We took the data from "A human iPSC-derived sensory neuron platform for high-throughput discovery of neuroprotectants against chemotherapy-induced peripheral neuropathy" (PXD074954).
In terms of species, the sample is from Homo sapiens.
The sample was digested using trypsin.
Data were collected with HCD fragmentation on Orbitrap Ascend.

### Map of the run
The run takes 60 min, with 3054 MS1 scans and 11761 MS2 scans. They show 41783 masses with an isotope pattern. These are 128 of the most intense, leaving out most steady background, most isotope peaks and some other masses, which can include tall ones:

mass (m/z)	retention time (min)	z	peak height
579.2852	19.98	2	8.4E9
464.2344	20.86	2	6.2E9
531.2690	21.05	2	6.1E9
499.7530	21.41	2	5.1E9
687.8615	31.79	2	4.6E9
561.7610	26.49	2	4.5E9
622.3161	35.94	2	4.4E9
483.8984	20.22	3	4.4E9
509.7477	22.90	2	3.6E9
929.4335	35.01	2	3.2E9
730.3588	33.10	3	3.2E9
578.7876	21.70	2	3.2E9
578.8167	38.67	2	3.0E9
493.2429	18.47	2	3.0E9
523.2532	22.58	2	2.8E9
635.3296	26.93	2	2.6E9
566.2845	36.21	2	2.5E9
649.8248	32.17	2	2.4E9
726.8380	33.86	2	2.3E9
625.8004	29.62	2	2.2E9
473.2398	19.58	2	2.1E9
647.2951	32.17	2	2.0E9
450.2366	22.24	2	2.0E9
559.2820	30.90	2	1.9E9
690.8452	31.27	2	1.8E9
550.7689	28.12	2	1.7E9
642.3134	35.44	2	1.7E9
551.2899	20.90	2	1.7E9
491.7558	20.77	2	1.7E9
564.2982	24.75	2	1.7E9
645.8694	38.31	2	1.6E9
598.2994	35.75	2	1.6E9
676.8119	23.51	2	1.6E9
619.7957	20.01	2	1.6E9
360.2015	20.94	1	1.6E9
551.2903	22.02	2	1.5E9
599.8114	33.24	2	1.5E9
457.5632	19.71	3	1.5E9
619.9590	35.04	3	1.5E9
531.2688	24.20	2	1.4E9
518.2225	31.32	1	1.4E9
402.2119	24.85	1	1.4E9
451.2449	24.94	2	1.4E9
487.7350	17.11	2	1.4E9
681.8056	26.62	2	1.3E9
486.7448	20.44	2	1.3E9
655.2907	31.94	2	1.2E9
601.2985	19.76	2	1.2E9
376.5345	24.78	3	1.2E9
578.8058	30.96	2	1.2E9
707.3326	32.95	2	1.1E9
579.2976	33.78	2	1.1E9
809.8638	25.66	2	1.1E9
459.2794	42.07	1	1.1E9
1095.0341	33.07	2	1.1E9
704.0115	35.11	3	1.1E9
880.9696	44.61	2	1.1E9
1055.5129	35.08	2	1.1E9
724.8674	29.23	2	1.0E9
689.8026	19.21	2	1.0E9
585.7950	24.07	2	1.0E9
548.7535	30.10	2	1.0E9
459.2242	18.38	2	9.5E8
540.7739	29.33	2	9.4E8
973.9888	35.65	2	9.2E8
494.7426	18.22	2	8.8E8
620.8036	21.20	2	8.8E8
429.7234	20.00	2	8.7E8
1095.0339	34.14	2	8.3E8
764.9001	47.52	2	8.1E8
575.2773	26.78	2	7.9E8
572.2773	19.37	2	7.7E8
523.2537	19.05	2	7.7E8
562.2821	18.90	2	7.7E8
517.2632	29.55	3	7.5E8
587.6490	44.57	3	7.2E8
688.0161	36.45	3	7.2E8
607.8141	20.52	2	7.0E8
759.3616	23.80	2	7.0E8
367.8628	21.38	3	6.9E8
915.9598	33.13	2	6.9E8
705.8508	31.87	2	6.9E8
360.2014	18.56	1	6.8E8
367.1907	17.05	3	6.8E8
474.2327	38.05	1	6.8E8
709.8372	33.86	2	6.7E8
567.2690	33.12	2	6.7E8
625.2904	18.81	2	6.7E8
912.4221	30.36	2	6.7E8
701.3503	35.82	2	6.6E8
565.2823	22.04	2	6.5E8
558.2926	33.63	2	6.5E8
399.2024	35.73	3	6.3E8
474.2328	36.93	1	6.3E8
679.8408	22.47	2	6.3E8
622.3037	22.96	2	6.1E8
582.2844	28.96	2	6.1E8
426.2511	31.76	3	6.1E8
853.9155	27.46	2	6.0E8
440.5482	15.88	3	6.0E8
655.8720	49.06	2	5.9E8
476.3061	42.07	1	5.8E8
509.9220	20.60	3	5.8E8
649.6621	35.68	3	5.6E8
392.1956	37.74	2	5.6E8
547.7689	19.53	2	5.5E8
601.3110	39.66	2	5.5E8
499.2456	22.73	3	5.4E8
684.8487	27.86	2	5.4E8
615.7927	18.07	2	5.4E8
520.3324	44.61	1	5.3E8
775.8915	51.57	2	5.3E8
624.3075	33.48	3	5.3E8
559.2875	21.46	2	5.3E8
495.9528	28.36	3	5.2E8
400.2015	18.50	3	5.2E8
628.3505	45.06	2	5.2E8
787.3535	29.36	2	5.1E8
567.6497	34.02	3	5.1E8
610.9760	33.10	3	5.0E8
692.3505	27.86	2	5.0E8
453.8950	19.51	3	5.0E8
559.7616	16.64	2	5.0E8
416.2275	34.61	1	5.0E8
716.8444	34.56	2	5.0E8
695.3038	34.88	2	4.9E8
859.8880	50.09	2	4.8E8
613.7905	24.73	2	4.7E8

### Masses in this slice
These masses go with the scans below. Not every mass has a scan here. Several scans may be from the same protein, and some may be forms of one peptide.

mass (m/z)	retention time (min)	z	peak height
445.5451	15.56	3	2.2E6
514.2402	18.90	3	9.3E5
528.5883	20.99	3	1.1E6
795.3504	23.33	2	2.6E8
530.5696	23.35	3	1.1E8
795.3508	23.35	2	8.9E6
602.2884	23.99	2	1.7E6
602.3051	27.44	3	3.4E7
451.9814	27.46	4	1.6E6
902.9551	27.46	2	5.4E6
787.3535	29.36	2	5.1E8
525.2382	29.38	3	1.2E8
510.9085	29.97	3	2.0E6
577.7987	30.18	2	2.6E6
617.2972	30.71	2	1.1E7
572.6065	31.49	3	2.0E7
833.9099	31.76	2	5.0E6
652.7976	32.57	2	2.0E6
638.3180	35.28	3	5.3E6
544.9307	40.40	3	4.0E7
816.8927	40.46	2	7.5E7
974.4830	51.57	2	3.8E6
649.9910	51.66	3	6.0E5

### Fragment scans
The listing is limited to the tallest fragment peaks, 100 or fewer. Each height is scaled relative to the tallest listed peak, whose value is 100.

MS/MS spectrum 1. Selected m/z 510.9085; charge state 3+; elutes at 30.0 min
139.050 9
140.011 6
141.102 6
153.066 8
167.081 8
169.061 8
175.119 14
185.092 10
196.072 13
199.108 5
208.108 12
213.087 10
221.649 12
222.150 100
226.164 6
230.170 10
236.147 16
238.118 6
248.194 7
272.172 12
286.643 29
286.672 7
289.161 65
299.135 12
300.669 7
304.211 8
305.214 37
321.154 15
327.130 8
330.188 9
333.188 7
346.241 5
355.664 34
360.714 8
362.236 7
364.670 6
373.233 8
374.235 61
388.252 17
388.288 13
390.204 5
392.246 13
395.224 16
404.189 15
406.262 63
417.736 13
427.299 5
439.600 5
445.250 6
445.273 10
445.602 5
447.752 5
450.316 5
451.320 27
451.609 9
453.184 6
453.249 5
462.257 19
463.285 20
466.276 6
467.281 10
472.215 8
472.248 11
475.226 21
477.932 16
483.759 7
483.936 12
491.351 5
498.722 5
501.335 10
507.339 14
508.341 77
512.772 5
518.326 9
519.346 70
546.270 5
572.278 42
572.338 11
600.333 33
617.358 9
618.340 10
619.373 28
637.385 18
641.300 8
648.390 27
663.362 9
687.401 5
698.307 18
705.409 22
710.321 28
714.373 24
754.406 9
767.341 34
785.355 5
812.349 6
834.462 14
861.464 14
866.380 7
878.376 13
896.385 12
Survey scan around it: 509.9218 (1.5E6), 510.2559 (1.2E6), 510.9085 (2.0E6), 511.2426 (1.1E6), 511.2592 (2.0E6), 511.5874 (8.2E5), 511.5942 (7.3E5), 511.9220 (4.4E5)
Peptide call: [TMTpro]-TIEGSS[Phospho]PADNR [highly likely, 95%]
From: Phosphatidylinositol-3,5-bisphosphate 3-phosphatase MTMR6 (MTMR6, Q9Y217)
Assignments: y1 at 175.119 | y4++ at 238.118 | y5++ at 286.643 | y2 at 289.161 | intact tag at 305.214 | y6-H3PO4++ at 321.154 | y7-H3PO4++ at 364.670 | y3 at 404.189 | b1 at 406.262 | y4 at 475.226 | a2 at 491.351 | b2-H2O at 501.335 | b2 at 519.346 | y5 at 572.278 | y6-H3PO4 at 641.300 | b3 at 648.390 | b4-H2O at 687.401 | b4 at 705.409 | y8-H3PO4 at 785.355 | b6-H3PO4 at 861.464

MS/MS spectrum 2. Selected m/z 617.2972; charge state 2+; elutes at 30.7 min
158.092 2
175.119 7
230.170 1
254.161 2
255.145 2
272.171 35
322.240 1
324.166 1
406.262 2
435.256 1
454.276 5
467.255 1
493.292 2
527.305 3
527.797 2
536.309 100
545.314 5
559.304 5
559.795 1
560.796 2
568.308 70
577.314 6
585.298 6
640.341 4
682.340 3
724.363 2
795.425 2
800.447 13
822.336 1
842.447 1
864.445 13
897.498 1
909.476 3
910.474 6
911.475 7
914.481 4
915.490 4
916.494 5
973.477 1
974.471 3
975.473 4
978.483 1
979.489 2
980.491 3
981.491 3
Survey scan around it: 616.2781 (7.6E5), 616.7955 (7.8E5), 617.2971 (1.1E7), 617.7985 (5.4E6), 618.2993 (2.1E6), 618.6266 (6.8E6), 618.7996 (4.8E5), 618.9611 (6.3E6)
Peptide call: [TMTpro]-TM[Oxidation]ELS[Phospho]PR [almost certain, 99%]
From: Zinc finger homeobox protein 3 (ZFHX3, Q15911)
Assignments: y1-NH3 at 158.092 | y1 at 175.119 | y2-H2O at 254.161 | y2-NH3 at 255.145 | y2 at 272.171 | b1 at 406.262 | y4-H3PO4 at 454.276 | precursor-H3PO4++ at 568.308 | precursor-CH4SO++ at 585.298 | b3 at 682.340 | b4 at 795.425 | b5-H3PO4 at 864.445

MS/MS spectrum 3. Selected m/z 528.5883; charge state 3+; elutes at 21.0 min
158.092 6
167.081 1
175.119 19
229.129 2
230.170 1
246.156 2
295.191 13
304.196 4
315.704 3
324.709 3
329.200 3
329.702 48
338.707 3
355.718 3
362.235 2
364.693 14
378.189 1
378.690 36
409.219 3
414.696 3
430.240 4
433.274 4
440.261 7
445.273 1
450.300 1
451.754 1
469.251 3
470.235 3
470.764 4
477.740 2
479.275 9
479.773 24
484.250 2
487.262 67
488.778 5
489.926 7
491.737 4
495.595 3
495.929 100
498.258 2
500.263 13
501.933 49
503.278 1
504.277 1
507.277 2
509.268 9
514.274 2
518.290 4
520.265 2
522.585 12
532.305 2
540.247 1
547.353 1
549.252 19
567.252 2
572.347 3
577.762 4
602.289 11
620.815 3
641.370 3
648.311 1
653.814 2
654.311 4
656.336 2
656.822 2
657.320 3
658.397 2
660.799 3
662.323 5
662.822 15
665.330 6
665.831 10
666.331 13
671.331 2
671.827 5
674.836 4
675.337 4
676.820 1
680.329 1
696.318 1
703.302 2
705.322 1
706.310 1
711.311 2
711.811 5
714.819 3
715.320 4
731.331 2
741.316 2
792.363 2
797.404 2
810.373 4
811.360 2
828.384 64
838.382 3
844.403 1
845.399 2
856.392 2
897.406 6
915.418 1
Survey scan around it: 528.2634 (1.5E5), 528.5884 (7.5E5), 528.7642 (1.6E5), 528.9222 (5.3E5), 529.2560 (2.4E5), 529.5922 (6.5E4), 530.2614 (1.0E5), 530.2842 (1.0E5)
Peptide call: [TMTpro]-GARS[Phospho]PEDGPSAR [almost certain, 99%]
From: Arf-GAP with SH3 domain, ANK repeat and PH domain-containing protein 3 (ASAP3, Q8TDY4)
Assignments: y1-NH3 at 158.092 | y1 at 175.119 | y2-NH3 at 229.129 | y2 at 246.156 | b3++ at 295.191 | b4-H3PO4++ at 329.702 | b1 at 362.235 | b4++ at 378.690 | y8++ at 414.696 | y4 at 430.240 | b2 at 433.274 | y5-H2O at 469.251 | y5-NH3 at 470.235 | y5 at 487.262 | b6++ at 491.737 | precursor-H3PO4+++ at 495.929 | b7-H3PO4++ at 500.263 | precursor-H2O+++ at 522.585 | b7-H2O++ at 540.247 | b7++ at 549.252 | b3-NH3 at 572.347 | b8++ at 577.762 | y6 at 602.289 | b10-H3PO4++ at 620.815 | b11-H3PO4++ at 656.336 | b4-H3PO4 at 658.397 | b10-H2O++ at 660.799 | b11-H2O++ at 696.318 | b11++ at 705.322 | y7 at 731.331 | y8-H2O at 810.373 | y8-NH3 at 811.360 | y8 at 828.384 | y9-H3PO4 at 897.406

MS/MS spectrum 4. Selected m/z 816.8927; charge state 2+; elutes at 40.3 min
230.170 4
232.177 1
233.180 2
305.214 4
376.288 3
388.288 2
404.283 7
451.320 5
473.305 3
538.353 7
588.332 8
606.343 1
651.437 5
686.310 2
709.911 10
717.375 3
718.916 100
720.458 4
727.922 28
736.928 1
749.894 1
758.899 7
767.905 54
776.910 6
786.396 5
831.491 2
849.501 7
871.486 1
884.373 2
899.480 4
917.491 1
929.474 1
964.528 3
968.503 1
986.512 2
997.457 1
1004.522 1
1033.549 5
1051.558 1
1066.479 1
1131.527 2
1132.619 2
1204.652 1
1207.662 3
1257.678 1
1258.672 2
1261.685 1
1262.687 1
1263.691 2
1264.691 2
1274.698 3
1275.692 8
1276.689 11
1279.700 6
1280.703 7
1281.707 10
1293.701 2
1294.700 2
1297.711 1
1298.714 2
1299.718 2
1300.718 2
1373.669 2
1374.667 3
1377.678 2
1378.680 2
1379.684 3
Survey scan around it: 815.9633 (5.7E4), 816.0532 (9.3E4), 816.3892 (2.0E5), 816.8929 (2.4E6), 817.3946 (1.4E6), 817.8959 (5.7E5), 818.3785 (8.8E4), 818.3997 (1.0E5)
Peptide call: [TMTpro]-VS[Phospho]DES[Phospho]LSK[TMTpro] [almost certain, 99%]
From: Sodium-dependent phosphate transporter 2 (SLC20A2, Q08357)
Assignments: intact tag at 305.214 | a1 at 376.288 | b1 at 404.283 | y1 at 451.320 | b2-H3PO4 at 473.305 | y2 at 538.353 | b3-H3PO4 at 588.332 | y3 at 651.437 | b3 at 686.310 | b4-H3PO4 at 717.375 | y4-H3PO4 at 720.458 | precursor-H3PO4++ at 767.905 | y5-H3PO4 at 849.501 | b5-H3PO4 at 884.373 | y5-H2O at 929.474 | y6-H3PO4 at 964.528 | b6-H3PO4 at 997.457 | y7-H3PO4 at 1131.527

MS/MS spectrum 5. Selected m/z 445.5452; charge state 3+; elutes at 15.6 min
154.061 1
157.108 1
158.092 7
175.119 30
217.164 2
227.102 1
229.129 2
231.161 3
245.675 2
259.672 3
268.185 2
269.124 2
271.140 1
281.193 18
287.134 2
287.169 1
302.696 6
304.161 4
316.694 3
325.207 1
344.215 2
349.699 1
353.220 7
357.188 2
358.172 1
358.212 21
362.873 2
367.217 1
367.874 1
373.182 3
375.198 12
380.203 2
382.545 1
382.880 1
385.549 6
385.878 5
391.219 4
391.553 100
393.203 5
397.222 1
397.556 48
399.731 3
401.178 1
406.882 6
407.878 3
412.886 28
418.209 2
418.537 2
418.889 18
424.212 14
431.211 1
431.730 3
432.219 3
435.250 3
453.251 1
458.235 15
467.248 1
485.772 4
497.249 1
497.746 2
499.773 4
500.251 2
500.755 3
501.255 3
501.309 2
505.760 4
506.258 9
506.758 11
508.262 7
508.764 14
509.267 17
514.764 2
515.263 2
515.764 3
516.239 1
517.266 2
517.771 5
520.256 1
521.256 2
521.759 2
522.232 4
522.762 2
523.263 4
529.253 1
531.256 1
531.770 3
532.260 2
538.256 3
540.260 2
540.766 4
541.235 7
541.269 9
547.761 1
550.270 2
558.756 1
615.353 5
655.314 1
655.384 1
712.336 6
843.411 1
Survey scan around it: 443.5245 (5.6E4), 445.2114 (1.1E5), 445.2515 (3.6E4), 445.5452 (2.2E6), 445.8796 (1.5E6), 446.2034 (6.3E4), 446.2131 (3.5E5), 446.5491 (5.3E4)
Peptide call: [TMTpro]-RGNT[Phospho]M[Oxidation]AER [almost certain, 99%]
From: Dystrobrevin alpha (DTNA, Q9Y4J8)
Assignments: y1-H2O at 157.108 | y1-NH3 at 158.092 | y1 at 175.119 | b1++ at 231.161 | b2++ at 259.672 | y2-NH3 at 287.134 | y2 at 304.161 | b3++ at 316.694 | y3-H2O at 357.188 | y3-NH3 at 358.172 | b4-H3PO4++ at 358.212 | y3 at 375.198 | precursor-H3PO4+++ at 412.886 | precursor-CH4SO+++ at 424.212 | b5-H3PO4++ at 431.730 | y4-CH4SO at 458.235 | b6-H3PO4++ at 467.248 | b2-NH3 at 501.309 | b6++ at 516.239 | y4 at 522.232 | b7-H3PO4++ at 531.770 | b3-NH3 at 615.353

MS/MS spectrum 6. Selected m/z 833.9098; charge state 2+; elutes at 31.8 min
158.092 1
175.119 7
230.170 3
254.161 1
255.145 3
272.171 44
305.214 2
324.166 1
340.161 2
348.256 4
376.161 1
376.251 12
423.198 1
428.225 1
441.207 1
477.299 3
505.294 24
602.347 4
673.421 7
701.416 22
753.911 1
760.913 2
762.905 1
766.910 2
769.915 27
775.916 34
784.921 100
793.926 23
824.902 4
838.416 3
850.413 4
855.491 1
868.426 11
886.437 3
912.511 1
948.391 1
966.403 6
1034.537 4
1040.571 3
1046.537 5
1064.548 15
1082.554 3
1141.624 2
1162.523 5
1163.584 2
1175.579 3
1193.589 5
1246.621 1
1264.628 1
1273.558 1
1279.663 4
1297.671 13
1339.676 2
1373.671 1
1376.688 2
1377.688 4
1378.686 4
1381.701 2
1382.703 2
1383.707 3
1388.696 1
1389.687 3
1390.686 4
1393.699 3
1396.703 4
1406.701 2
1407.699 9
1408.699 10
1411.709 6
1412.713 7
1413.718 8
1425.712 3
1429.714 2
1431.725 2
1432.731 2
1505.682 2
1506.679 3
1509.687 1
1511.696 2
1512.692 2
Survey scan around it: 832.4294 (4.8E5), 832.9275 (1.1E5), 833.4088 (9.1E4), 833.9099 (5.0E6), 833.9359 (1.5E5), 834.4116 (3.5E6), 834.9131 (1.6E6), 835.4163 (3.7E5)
Peptide call: [TMTpro]-AEPVPGGQTSS[Phospho]PR [highly likely, 95%]
From: PDZ domain-containing protein 2 (PDZD2, O15018)
Assignments: y1-NH3 at 158.092 | y1 at 175.119 | y2-H2O at 254.161 | y2-NH3 at 255.145 | y2 at 272.171 | intact tag at 305.214 | internal PGGQ at 340.161 | a1 at 348.256 | b1 at 376.251 | y4-H3PO4 at 428.225 | internal PGGQT at 441.207 | a2 at 477.299 | b2 at 505.294 | b3 at 602.347 | a4 at 673.421 | b4 at 701.416 | precursor-H3PO4++ at 784.921 | precursor-H2O++ at 824.902 | b6 at 855.491 | y9-H3PO4 at 868.426 | b7 at 912.511 | y9-H2O at 948.391 | y9 at 966.403 | b8 at 1040.571 | y11-H3PO4 at 1064.548 | b9 at 1141.624 | y11 at 1162.523 | y12-H3PO4 at 1193.589 | y12-H2O at 1273.558 | b11-H3PO4 at 1297.671

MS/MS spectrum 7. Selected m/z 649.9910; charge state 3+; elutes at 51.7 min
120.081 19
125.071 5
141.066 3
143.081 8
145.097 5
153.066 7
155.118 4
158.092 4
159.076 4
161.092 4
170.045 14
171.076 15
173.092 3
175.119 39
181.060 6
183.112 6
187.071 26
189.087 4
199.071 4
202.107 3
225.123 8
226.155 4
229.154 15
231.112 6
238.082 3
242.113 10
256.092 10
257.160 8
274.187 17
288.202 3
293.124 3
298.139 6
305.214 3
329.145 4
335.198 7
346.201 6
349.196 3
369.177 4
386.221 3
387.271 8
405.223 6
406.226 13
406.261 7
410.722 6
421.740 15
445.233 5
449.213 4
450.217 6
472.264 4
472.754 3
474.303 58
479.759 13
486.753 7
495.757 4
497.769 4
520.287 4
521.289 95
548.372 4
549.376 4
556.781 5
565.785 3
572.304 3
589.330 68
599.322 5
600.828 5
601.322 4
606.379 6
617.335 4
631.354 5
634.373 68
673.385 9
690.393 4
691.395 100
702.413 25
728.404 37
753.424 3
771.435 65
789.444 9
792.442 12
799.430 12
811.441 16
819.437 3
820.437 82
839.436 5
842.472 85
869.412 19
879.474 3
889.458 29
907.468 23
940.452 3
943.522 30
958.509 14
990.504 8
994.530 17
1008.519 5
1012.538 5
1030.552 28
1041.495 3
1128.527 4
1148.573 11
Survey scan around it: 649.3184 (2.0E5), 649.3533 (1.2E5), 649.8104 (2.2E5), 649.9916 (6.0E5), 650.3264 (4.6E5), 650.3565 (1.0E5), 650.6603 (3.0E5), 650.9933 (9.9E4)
Peptide call: [TMTpro]-TDLGESTAS[Phospho]LDSIVR [almost certain, 99%]
From: Cadherin EGF LAG seven-pass G-type receptor 1 (CELSR1, Q9NYQ6)
Assignments: internal TA-CO at 145.097 | y1-NH3 at 158.092 | internal GE-CO at 159.076 | internal ST-CO at 161.092 | internal ST-H2O at 171.076 | internal TA at 173.092 | y1 at 175.119 | internal GE at 187.071 | internal ST at 189.087 | y2-NH3 at 257.160 | y2 at 274.187 | intact tag at 305.214 | y7-H3PO4++ at 386.221 | y3 at 387.271 | b1 at 406.261 | y8-H3PO4++ at 421.740 | y9-H3PO4++ at 472.264 | y4 at 474.303 | b2 at 521.289 | y5-NH3 at 572.304 | y5 at 589.330 | a3 at 606.379 | precursor-H3PO4+++ at 617.335 | b3 at 634.373 | b4-H2O at 673.385 | b4 at 691.395 | y6 at 702.413 | y7-H3PO4 at 771.435 | a5 at 792.442 | b5 at 820.437 | y8-H3PO4 at 842.472 | y7 at 869.412 | a6 at 879.474 | b6-H2O at 889.458 | b6 at 907.468 | y8 at 940.452 | y9-H3PO4 at 943.522 | b7-H2O at 990.504 | b7 at 1008.519 | y10-H3PO4 at 1030.552 | y9 at 1041.495 | y10 at 1128.527 | b9-H3PO4 at 1148.573

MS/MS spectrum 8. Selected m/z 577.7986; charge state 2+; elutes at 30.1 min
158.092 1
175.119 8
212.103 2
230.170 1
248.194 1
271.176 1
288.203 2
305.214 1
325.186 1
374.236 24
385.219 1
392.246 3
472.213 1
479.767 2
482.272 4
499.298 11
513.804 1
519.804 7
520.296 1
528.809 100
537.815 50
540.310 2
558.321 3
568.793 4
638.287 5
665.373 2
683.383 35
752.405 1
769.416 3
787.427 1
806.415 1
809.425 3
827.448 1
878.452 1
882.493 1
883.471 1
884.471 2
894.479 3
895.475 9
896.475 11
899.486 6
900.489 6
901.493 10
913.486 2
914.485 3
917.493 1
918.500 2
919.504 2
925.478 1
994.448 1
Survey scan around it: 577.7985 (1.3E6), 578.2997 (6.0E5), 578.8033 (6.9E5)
Peptide call: [TMTpro]-S[Phospho]PSPNIR [almost certain, 99%]
From: Isoform 3 of BCLAF1 and THRAP3 family member 3 (BCLAF3, A2AJT9-3) (or a close relative)
Assignments: y1-NH3 at 158.092 | y1 at 175.119 | internal PN at 212.103 | y2-NH3 at 271.176 | y2 at 288.203 | intact tag at 305.214 | internal PNI at 325.186 | y3-NH3 at 385.219 | b1 at 472.213 | y4-NH3 at 482.272 | y4 at 499.298 | precursor-H3PO4++ at 528.809 | b3-H3PO4 at 558.321 | precursor-H2O++ at 568.793 | b3-H2O at 638.287 | y6-H2O at 665.373 | y6 at 683.383 | b5-H3PO4 at 769.416 | b6-H3PO4 at 882.493

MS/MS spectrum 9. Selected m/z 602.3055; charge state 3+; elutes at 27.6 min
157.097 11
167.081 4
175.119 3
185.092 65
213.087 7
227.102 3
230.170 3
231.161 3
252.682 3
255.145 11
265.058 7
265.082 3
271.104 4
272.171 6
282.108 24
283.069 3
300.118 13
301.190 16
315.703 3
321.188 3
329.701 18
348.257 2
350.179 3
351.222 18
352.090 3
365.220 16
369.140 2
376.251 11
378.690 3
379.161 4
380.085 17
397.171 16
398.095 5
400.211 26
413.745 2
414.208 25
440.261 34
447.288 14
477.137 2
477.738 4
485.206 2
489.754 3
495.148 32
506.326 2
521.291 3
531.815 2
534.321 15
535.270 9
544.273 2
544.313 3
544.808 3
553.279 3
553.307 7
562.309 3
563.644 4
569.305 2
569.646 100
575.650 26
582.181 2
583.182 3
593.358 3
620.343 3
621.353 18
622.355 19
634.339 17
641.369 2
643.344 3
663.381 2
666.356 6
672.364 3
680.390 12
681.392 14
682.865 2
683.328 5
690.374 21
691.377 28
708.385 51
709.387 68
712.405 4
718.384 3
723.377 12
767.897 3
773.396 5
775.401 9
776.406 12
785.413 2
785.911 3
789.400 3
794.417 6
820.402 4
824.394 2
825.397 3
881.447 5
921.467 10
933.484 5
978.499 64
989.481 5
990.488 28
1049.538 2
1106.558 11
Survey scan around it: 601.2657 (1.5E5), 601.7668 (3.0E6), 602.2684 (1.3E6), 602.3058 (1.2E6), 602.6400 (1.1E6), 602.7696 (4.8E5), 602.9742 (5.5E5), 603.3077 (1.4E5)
Peptide call: [TMTpro]-RAS[Phospho]GAPSAGPEPAPR [almost certain, 99%]
From: Perilipin-1 (PLIN1, O60240)
Assignments: y1 at 175.119 | b1++ at 231.161 | y2-NH3 at 255.145 | y2 at 272.171 | b3-H3PO4++ at 301.190 | b4-H3PO4++ at 329.701 | b3++ at 350.179 | b5-H3PO4++ at 365.220 | b4++ at 378.690 | b6-H3PO4++ at 413.745 | b5++ at 414.208 | y4 at 440.261 | y10++ at 489.754 | b9-H3PO4++ at 521.291 | y5 at 569.305 | precursor-H3PO4+++ at 569.646 | b11-H3PO4++ at 634.339 | y6 at 666.356 | b12-H3PO4++ at 682.865 | b11++ at 683.328 | b13-H3PO4++ at 718.384 | y7 at 723.377 | y8-H2O at 776.406 | y8 at 794.417 | y9 at 881.447 | y10 at 978.499 | y11 at 1049.538 | y12 at 1106.558

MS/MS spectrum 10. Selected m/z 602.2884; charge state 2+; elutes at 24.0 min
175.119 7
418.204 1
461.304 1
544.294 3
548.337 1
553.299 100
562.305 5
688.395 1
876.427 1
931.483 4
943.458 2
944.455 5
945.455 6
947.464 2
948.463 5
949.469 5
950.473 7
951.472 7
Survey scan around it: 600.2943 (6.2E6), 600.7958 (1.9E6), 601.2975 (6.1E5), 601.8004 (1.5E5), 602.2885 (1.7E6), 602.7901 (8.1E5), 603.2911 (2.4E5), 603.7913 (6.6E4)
Peptide call: [TMTpro]-GVSAS[Phospho]QDR [highly likely, 95%]
From: Ankyrin repeat and KH domain-containing protein 1 (ANKHD1, Q8IWZ3)
Assignments: y1 at 175.119 | y3 at 418.204 | b2 at 461.304 | b3 at 548.337 | precursor-H3PO4++ at 553.299 | b5-H3PO4 at 688.395 | b7-H3PO4 at 931.483

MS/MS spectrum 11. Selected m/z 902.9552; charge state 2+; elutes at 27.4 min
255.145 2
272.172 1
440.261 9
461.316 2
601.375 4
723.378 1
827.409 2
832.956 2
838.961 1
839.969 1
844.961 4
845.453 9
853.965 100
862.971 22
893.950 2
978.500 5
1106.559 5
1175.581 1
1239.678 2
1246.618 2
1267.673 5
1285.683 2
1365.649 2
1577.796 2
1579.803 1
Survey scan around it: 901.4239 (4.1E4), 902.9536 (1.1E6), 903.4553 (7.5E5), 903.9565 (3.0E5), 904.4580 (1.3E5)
Same neutral mass as scan 9, in a different charge state and at about the same time. The peaks in common include scan 9's y2, y4, y7, y10 and y12.
Peptide call: [TMTpro]-RAS[Phospho]GAPSAGPEPAPR [almost certain, 99%]
From: Perilipin-1 (PLIN1, O60240)
Assignments: y2-NH3 at 255.145 | y2 at 272.172 | y4 at 440.261 | b1 at 461.316 | b3-H3PO4 at 601.375 | y7 at 723.378 | b5 at 827.409 | precursor-H3PO4++ at 853.965 | precursor-H2O++ at 893.950 | y10 at 978.500 | y12 at 1106.559 | y13-H3PO4 at 1175.581 | y14-H3PO4 at 1246.618 | b11-H3PO4 at 1267.673 | b11 at 1365.649

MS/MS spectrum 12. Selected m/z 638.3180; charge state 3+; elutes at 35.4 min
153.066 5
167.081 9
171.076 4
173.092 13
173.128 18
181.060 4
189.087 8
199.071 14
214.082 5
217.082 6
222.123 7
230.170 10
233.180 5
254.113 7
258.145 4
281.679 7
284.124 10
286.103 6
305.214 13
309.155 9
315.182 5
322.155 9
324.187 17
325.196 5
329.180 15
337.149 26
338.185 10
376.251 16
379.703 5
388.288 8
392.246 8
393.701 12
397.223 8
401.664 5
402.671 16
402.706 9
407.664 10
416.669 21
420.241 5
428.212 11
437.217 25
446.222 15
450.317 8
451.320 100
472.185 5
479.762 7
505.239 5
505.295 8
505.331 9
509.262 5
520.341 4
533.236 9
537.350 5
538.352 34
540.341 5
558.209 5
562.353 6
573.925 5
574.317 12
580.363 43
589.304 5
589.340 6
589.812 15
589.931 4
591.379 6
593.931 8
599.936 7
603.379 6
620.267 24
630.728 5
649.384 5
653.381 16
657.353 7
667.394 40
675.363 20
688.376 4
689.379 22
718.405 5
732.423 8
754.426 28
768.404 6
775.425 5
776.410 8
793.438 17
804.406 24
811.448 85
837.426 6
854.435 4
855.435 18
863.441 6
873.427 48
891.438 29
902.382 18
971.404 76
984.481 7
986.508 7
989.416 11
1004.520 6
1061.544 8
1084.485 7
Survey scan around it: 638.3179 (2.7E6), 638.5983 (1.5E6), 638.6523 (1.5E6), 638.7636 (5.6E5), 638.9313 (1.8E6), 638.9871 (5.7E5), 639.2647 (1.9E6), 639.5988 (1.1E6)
Peptide call: [TMTpro]-AES[Phospho]TESIGSSEK[TMTpro] [highly likely, 90%]; [TMTpro]-AEST[Phospho]ESIGSSEK[TMTpro] [less likely, 10%]
These differ only in where the modification sits.
From: Regulator of nonsense transcripts 3B (UPF3B, Q9BZI7)
Assignments under the best match: internal ES-CO at 189.087 | internal ES-H2O at 199.071 | internal ES at 217.082 | internal SIG at 258.145 | y2-H2O++ at 281.679 | intact tag at 305.214 | y3-H2O++ at 325.196 | b1 at 376.251 | y5-H2O++ at 397.223 | y1 at 451.320 | b2 at 505.295 | y2-H2O at 562.353 | b3-H3PO4 at 574.317 | y2 at 580.363 | y3-H2O at 649.384 | y3 at 667.394 | b4-H3PO4 at 675.363 | y4 at 754.426 | y5-H2O at 793.438 | b5-H3PO4 at 804.406 | y5 at 811.448 | b6-H3PO4 at 891.438 | b5 at 902.382 | b6-H2O at 971.404 | b6 at 989.416 | b7-H3PO4 at 1004.520 | b8-H3PO4 at 1061.544 | b7-H2O at 1084.485

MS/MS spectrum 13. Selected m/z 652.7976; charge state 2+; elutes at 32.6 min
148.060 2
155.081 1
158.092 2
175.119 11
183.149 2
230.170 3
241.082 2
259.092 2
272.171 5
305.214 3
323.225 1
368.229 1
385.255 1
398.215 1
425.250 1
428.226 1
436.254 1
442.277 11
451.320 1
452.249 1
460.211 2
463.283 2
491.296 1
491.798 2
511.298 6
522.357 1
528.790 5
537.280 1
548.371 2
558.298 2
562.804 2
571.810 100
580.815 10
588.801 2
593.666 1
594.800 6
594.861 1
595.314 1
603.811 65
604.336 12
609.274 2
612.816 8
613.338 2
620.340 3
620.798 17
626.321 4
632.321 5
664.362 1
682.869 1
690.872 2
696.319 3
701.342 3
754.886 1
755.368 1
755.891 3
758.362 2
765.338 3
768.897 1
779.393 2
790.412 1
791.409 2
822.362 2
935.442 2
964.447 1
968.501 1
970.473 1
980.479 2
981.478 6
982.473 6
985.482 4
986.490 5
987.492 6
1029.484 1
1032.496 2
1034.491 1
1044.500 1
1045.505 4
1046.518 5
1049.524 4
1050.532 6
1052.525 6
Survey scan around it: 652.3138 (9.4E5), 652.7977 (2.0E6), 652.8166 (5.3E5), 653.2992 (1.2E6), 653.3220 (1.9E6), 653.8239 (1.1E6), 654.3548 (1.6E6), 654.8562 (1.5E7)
Peptide call: [TMTpro]-M[Oxidation]EDS[Phospho]GPLR [highly likely, 95%]
From: Pecanex-like protein 3 (PCNX3, Q9H6A9)
Assignments: y1-NH3 at 158.092 | y1 at 175.119 | intact tag at 305.214 | y3-NH3 at 368.229 | y3 at 385.255 | y4-NH3 at 425.250 | y4 at 442.277 | b1 at 452.249 | y5-H3PO4 at 511.298 | precursor-H3PO4++ at 603.811 | y5 at 609.274 | precursor-CH4SO++ at 620.798 | y6-H3PO4 at 626.321 | b3-CH4SO at 632.321 | b3 at 696.319 | y7-H3PO4 at 755.368 | b4-H3PO4 at 765.338 | b5-H3PO4 at 822.362 | b7-H3PO4 at 1032.496

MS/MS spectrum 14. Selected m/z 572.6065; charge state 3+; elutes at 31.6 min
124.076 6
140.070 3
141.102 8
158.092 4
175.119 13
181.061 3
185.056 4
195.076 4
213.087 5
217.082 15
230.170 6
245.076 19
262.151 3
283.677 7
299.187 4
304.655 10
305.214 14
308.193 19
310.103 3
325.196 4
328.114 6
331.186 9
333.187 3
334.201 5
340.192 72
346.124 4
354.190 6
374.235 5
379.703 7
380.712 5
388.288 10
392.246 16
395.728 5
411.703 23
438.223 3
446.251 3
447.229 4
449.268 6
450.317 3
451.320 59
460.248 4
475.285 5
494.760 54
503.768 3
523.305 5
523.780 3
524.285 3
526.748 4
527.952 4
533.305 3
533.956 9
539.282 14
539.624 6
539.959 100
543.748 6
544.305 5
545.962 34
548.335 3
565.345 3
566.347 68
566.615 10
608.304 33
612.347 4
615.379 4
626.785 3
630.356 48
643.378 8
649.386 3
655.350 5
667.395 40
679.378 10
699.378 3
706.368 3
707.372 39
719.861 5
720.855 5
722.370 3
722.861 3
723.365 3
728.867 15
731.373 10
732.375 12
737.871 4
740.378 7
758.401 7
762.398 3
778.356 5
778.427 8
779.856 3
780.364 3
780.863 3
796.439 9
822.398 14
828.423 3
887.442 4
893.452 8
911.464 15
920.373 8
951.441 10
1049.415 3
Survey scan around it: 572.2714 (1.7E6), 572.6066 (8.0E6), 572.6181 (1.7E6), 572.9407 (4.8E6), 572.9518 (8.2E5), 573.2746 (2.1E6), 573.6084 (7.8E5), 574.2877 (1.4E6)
Peptide call: [TMTpro]-SM[Oxidation]S[Phospho]VDETDK[TMTpro] [almost certain, 99%]
From: Cordon-bleu protein-like 1 (COBLL1, Q53SF7)
Assignments: y2++ at 283.677 | intact tag at 305.214 | y3-H2O++ at 325.196 | internal DET-H2O at 328.114 | y3++ at 334.201 | internal DET at 346.124 | b1 at 392.246 | y5-H2O++ at 447.229 | y1 at 451.320 | b2-CH4SO at 475.285 | b2 at 539.282 | y2-H2O at 548.335 | y2 at 566.347 | b3-H3PO4 at 608.304 | y3-H2O at 649.386 | y3 at 667.395 | b4-H3PO4 at 707.372 | y4-H2O at 778.427 | y4 at 796.439 | b5-H3PO4 at 822.398 | y5-H2O at 893.452 | y5 at 911.464 | b5 at 920.373 | b6-H3PO4 at 951.441 | b6 at 1049.415

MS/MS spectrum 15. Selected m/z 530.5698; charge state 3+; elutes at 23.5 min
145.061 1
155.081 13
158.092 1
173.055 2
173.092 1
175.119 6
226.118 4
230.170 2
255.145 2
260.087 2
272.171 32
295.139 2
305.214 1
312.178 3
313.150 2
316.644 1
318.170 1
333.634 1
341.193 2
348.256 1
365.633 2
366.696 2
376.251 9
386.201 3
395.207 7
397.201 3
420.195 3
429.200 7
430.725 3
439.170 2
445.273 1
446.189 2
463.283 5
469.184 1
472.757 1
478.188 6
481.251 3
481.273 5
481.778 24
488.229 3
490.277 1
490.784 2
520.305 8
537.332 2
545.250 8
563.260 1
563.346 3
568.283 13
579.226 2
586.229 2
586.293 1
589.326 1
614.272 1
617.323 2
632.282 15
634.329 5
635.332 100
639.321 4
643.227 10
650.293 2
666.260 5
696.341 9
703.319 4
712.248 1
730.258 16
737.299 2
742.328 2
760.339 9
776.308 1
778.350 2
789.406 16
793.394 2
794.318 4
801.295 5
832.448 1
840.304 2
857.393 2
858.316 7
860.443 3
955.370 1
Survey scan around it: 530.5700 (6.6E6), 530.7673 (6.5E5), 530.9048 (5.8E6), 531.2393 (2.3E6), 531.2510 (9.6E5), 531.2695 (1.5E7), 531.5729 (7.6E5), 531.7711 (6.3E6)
Peptide call: [TMTpro]-ASGDPGASGM[Oxidation]S[Phospho]PR [almost certain, 99%]
From: Putative RNA-binding protein 15B (RBM15B, Q8NDT2)
Assignments: internal SG at 145.061 | internal PG at 155.081 | y1-NH3 at 158.092 | internal GD at 173.055 | y1 at 175.119 | internal PGA at 226.118 | y2-NH3 at 255.145 | internal SGD at 260.087 | y2 at 272.171 | intact tag at 305.214 | internal PGAS at 313.150 | y6-H3PO4++ at 316.644 | y6-CH4SO++ at 333.634 | y3-H3PO4 at 341.193 | a1 at 348.256 | y6++ at 365.633 | b1 at 376.251 | y9-H3PO4++ at 429.200 | y3 at 439.170 | b2-H2O at 445.273 | y9-CH4SO++ at 446.189 | b2 at 463.283 | y9-H2O++ at 469.184 | y9++ at 478.188 | y4-H3PO4 at 488.229 | b3 at 520.305 | y5-H3PO4 at 545.250 | y5-CH4SO at 579.226 | b4-H2O at 617.323 | y6-H3PO4 at 632.282 | b4 at 635.332 | y5 at 643.227 | y6-CH4SO at 666.260 | y7-H3PO4 at 703.319 | y6-H2O at 712.248 | y6 at 730.258 | y7-CH4SO at 737.299 | y8-H3PO4 at 760.339 | b6 at 789.406 | y8-CH4SO at 794.318 | y7 at 801.295 | a7 at 832.448 | y8-H2O at 840.304 | y9-H3PO4 at 857.393 | y8 at 858.316 | b7 at 860.443 | y9 at 955.370

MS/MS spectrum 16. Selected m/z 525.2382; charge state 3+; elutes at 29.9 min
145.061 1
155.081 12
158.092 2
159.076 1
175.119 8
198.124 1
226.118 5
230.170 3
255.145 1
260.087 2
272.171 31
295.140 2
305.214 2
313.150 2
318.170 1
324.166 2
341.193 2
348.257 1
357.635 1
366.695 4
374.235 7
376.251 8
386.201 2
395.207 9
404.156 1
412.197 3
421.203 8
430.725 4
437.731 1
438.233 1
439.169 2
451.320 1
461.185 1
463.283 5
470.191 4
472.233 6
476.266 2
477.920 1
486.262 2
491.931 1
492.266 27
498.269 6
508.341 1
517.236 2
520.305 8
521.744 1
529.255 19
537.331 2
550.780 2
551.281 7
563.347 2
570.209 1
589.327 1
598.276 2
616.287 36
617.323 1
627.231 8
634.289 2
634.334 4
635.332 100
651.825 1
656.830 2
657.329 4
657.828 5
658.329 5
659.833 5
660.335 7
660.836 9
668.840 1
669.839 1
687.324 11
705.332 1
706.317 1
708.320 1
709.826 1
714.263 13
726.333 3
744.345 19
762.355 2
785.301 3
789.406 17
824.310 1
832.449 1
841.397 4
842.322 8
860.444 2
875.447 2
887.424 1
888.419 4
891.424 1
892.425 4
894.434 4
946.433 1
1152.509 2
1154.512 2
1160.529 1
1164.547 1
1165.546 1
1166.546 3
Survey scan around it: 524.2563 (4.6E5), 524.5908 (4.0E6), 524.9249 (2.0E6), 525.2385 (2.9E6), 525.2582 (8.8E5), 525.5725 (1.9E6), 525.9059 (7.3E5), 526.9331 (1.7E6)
Relative to scan 15, the neutral mass is about 15.99 Da lighter. Recurring here: that scan's b2, b3, b4, b6, b7, y1, y2 and y3. Moved by the same mass, divided by the ion's charge: scan 15's y5 to 627.231, y6 to 714.263, y6++ to 357.635, y7 to 785.301, y8 to 842.322.
Peptide call: [TMTpro]-ASGDPGASGMS[Phospho]PR [almost certain, 99%]
From: Putative RNA-binding protein 15B (RBM15B, Q8NDT2)
Assignments: internal SG at 145.061 | internal PG at 155.081 | y1-NH3 at 158.092 | internal AS at 159.076 | y1 at 175.119 | internal PGA at 226.118 | y2-NH3 at 255.145 | internal SGD at 260.087 | y2 at 272.171 | intact tag at 305.214 | internal PGAS at 313.150 | y3-H3PO4 at 341.193 | a1 at 348.257 | y6++ at 357.635 | b1 at 376.251 | y9-H3PO4++ at 421.203 | y3 at 439.169 | y9-H2O++ at 461.185 | b2 at 463.283 | y9++ at 470.191 | y4-H3PO4 at 472.233 | b3 at 520.305 | y5-H3PO4 at 529.255 | y4 at 570.209 | y6-H3PO4 at 616.287 | b4-H2O at 617.323 | y5 at 627.231 | b4 at 635.332 | y7-H3PO4 at 687.324 | y6 at 714.263 | y8-H3PO4 at 744.345 | y7 at 785.301 | b6 at 789.406 | y8-H2O at 824.310 | a7 at 832.449 | y9-H3PO4 at 841.397 | y8 at 842.322 | b7 at 860.444

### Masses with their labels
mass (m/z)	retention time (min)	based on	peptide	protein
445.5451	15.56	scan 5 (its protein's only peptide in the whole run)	[TMTpro]-RGNT[Phospho]M[Oxidation]AER	DTNA (rests on one peptide)
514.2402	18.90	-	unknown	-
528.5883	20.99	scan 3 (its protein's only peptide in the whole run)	[TMTpro]-GARS[Phospho]PEDGPSAR	ASAP3 (rests on one peptide)
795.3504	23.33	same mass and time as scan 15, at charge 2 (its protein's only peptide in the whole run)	[TMTpro]-ASGDPGASGM[Oxidation]S[Phospho]PR	RBM15B (rests on one peptide)
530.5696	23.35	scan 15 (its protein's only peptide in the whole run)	[TMTpro]-ASGDPGASGM[Oxidation]S[Phospho]PR	RBM15B (rests on one peptide)
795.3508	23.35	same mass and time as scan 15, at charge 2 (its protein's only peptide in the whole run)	[TMTpro]-ASGDPGASGM[Oxidation]S[Phospho]PR	RBM15B (rests on one peptide)
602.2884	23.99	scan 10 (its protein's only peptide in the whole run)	[TMTpro]-GVSAS[Phospho]QDR	ANKHD1 (rests on one peptide)
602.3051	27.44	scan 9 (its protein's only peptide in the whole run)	[TMTpro]-RAS[Phospho]GAPSAGPEPAPR	PLIN1 (rests on one peptide)
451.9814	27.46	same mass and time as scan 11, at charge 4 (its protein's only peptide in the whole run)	[TMTpro]-RAS[Phospho]GAPSAGPEPAPR	PLIN1 (rests on one peptide)
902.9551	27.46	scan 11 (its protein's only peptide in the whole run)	[TMTpro]-RAS[Phospho]GAPSAGPEPAPR	PLIN1 (rests on one peptide)
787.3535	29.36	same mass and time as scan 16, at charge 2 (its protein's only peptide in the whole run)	[TMTpro]-ASGDPGASGMS[Phospho]PR	RBM15B (rests on one peptide)
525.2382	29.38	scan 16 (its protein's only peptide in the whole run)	[TMTpro]-ASGDPGASGMS[Phospho]PR	RBM15B (rests on one peptide)
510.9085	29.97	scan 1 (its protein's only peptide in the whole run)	[TMTpro]-TIEGSS[Phospho]PADNR	MTMR6 (rests on one peptide)
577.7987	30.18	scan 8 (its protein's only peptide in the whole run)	[TMTpro]-S[Phospho]PSPNIR	BCLAF3 (or a close relative) (rests on one peptide)
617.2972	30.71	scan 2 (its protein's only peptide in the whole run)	[TMTpro]-TM[Oxidation]ELS[Phospho]PR	ZFHX3 (rests on one peptide)
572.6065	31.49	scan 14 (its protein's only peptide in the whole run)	[TMTpro]-SM[Oxidation]S[Phospho]VDETDK[TMTpro]	COBLL1 (rests on one peptide)
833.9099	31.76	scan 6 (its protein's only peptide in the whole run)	[TMTpro]-AEPVPGGQTSS[Phospho]PR	PDZD2 (rests on one peptide)
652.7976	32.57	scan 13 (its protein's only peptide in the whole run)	[TMTpro]-M[Oxidation]EDS[Phospho]GPLR	PCNX3 (rests on one peptide)
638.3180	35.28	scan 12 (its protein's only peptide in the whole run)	[TMTpro]-AES[Phospho]TESIGSSEK[TMTpro] (site uncertain)	UPF3B (rests on one peptide)
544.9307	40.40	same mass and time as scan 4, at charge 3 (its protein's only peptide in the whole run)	[TMTpro]-VS[Phospho]DES[Phospho]LSK[TMTpro]	SLC20A2 (rests on one peptide)
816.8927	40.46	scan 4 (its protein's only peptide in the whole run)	[TMTpro]-VS[Phospho]DES[Phospho]LSK[TMTpro]	SLC20A2 (rests on one peptide)
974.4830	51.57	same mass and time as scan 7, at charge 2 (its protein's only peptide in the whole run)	[TMTpro]-TDLGESTAS[Phospho]LDSIVR	CELSR1 (rests on one peptide)
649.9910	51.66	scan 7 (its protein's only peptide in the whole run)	[TMTpro]-TDLGESTAS[Phospho]LDSIVR	CELSR1 (rests on one peptide)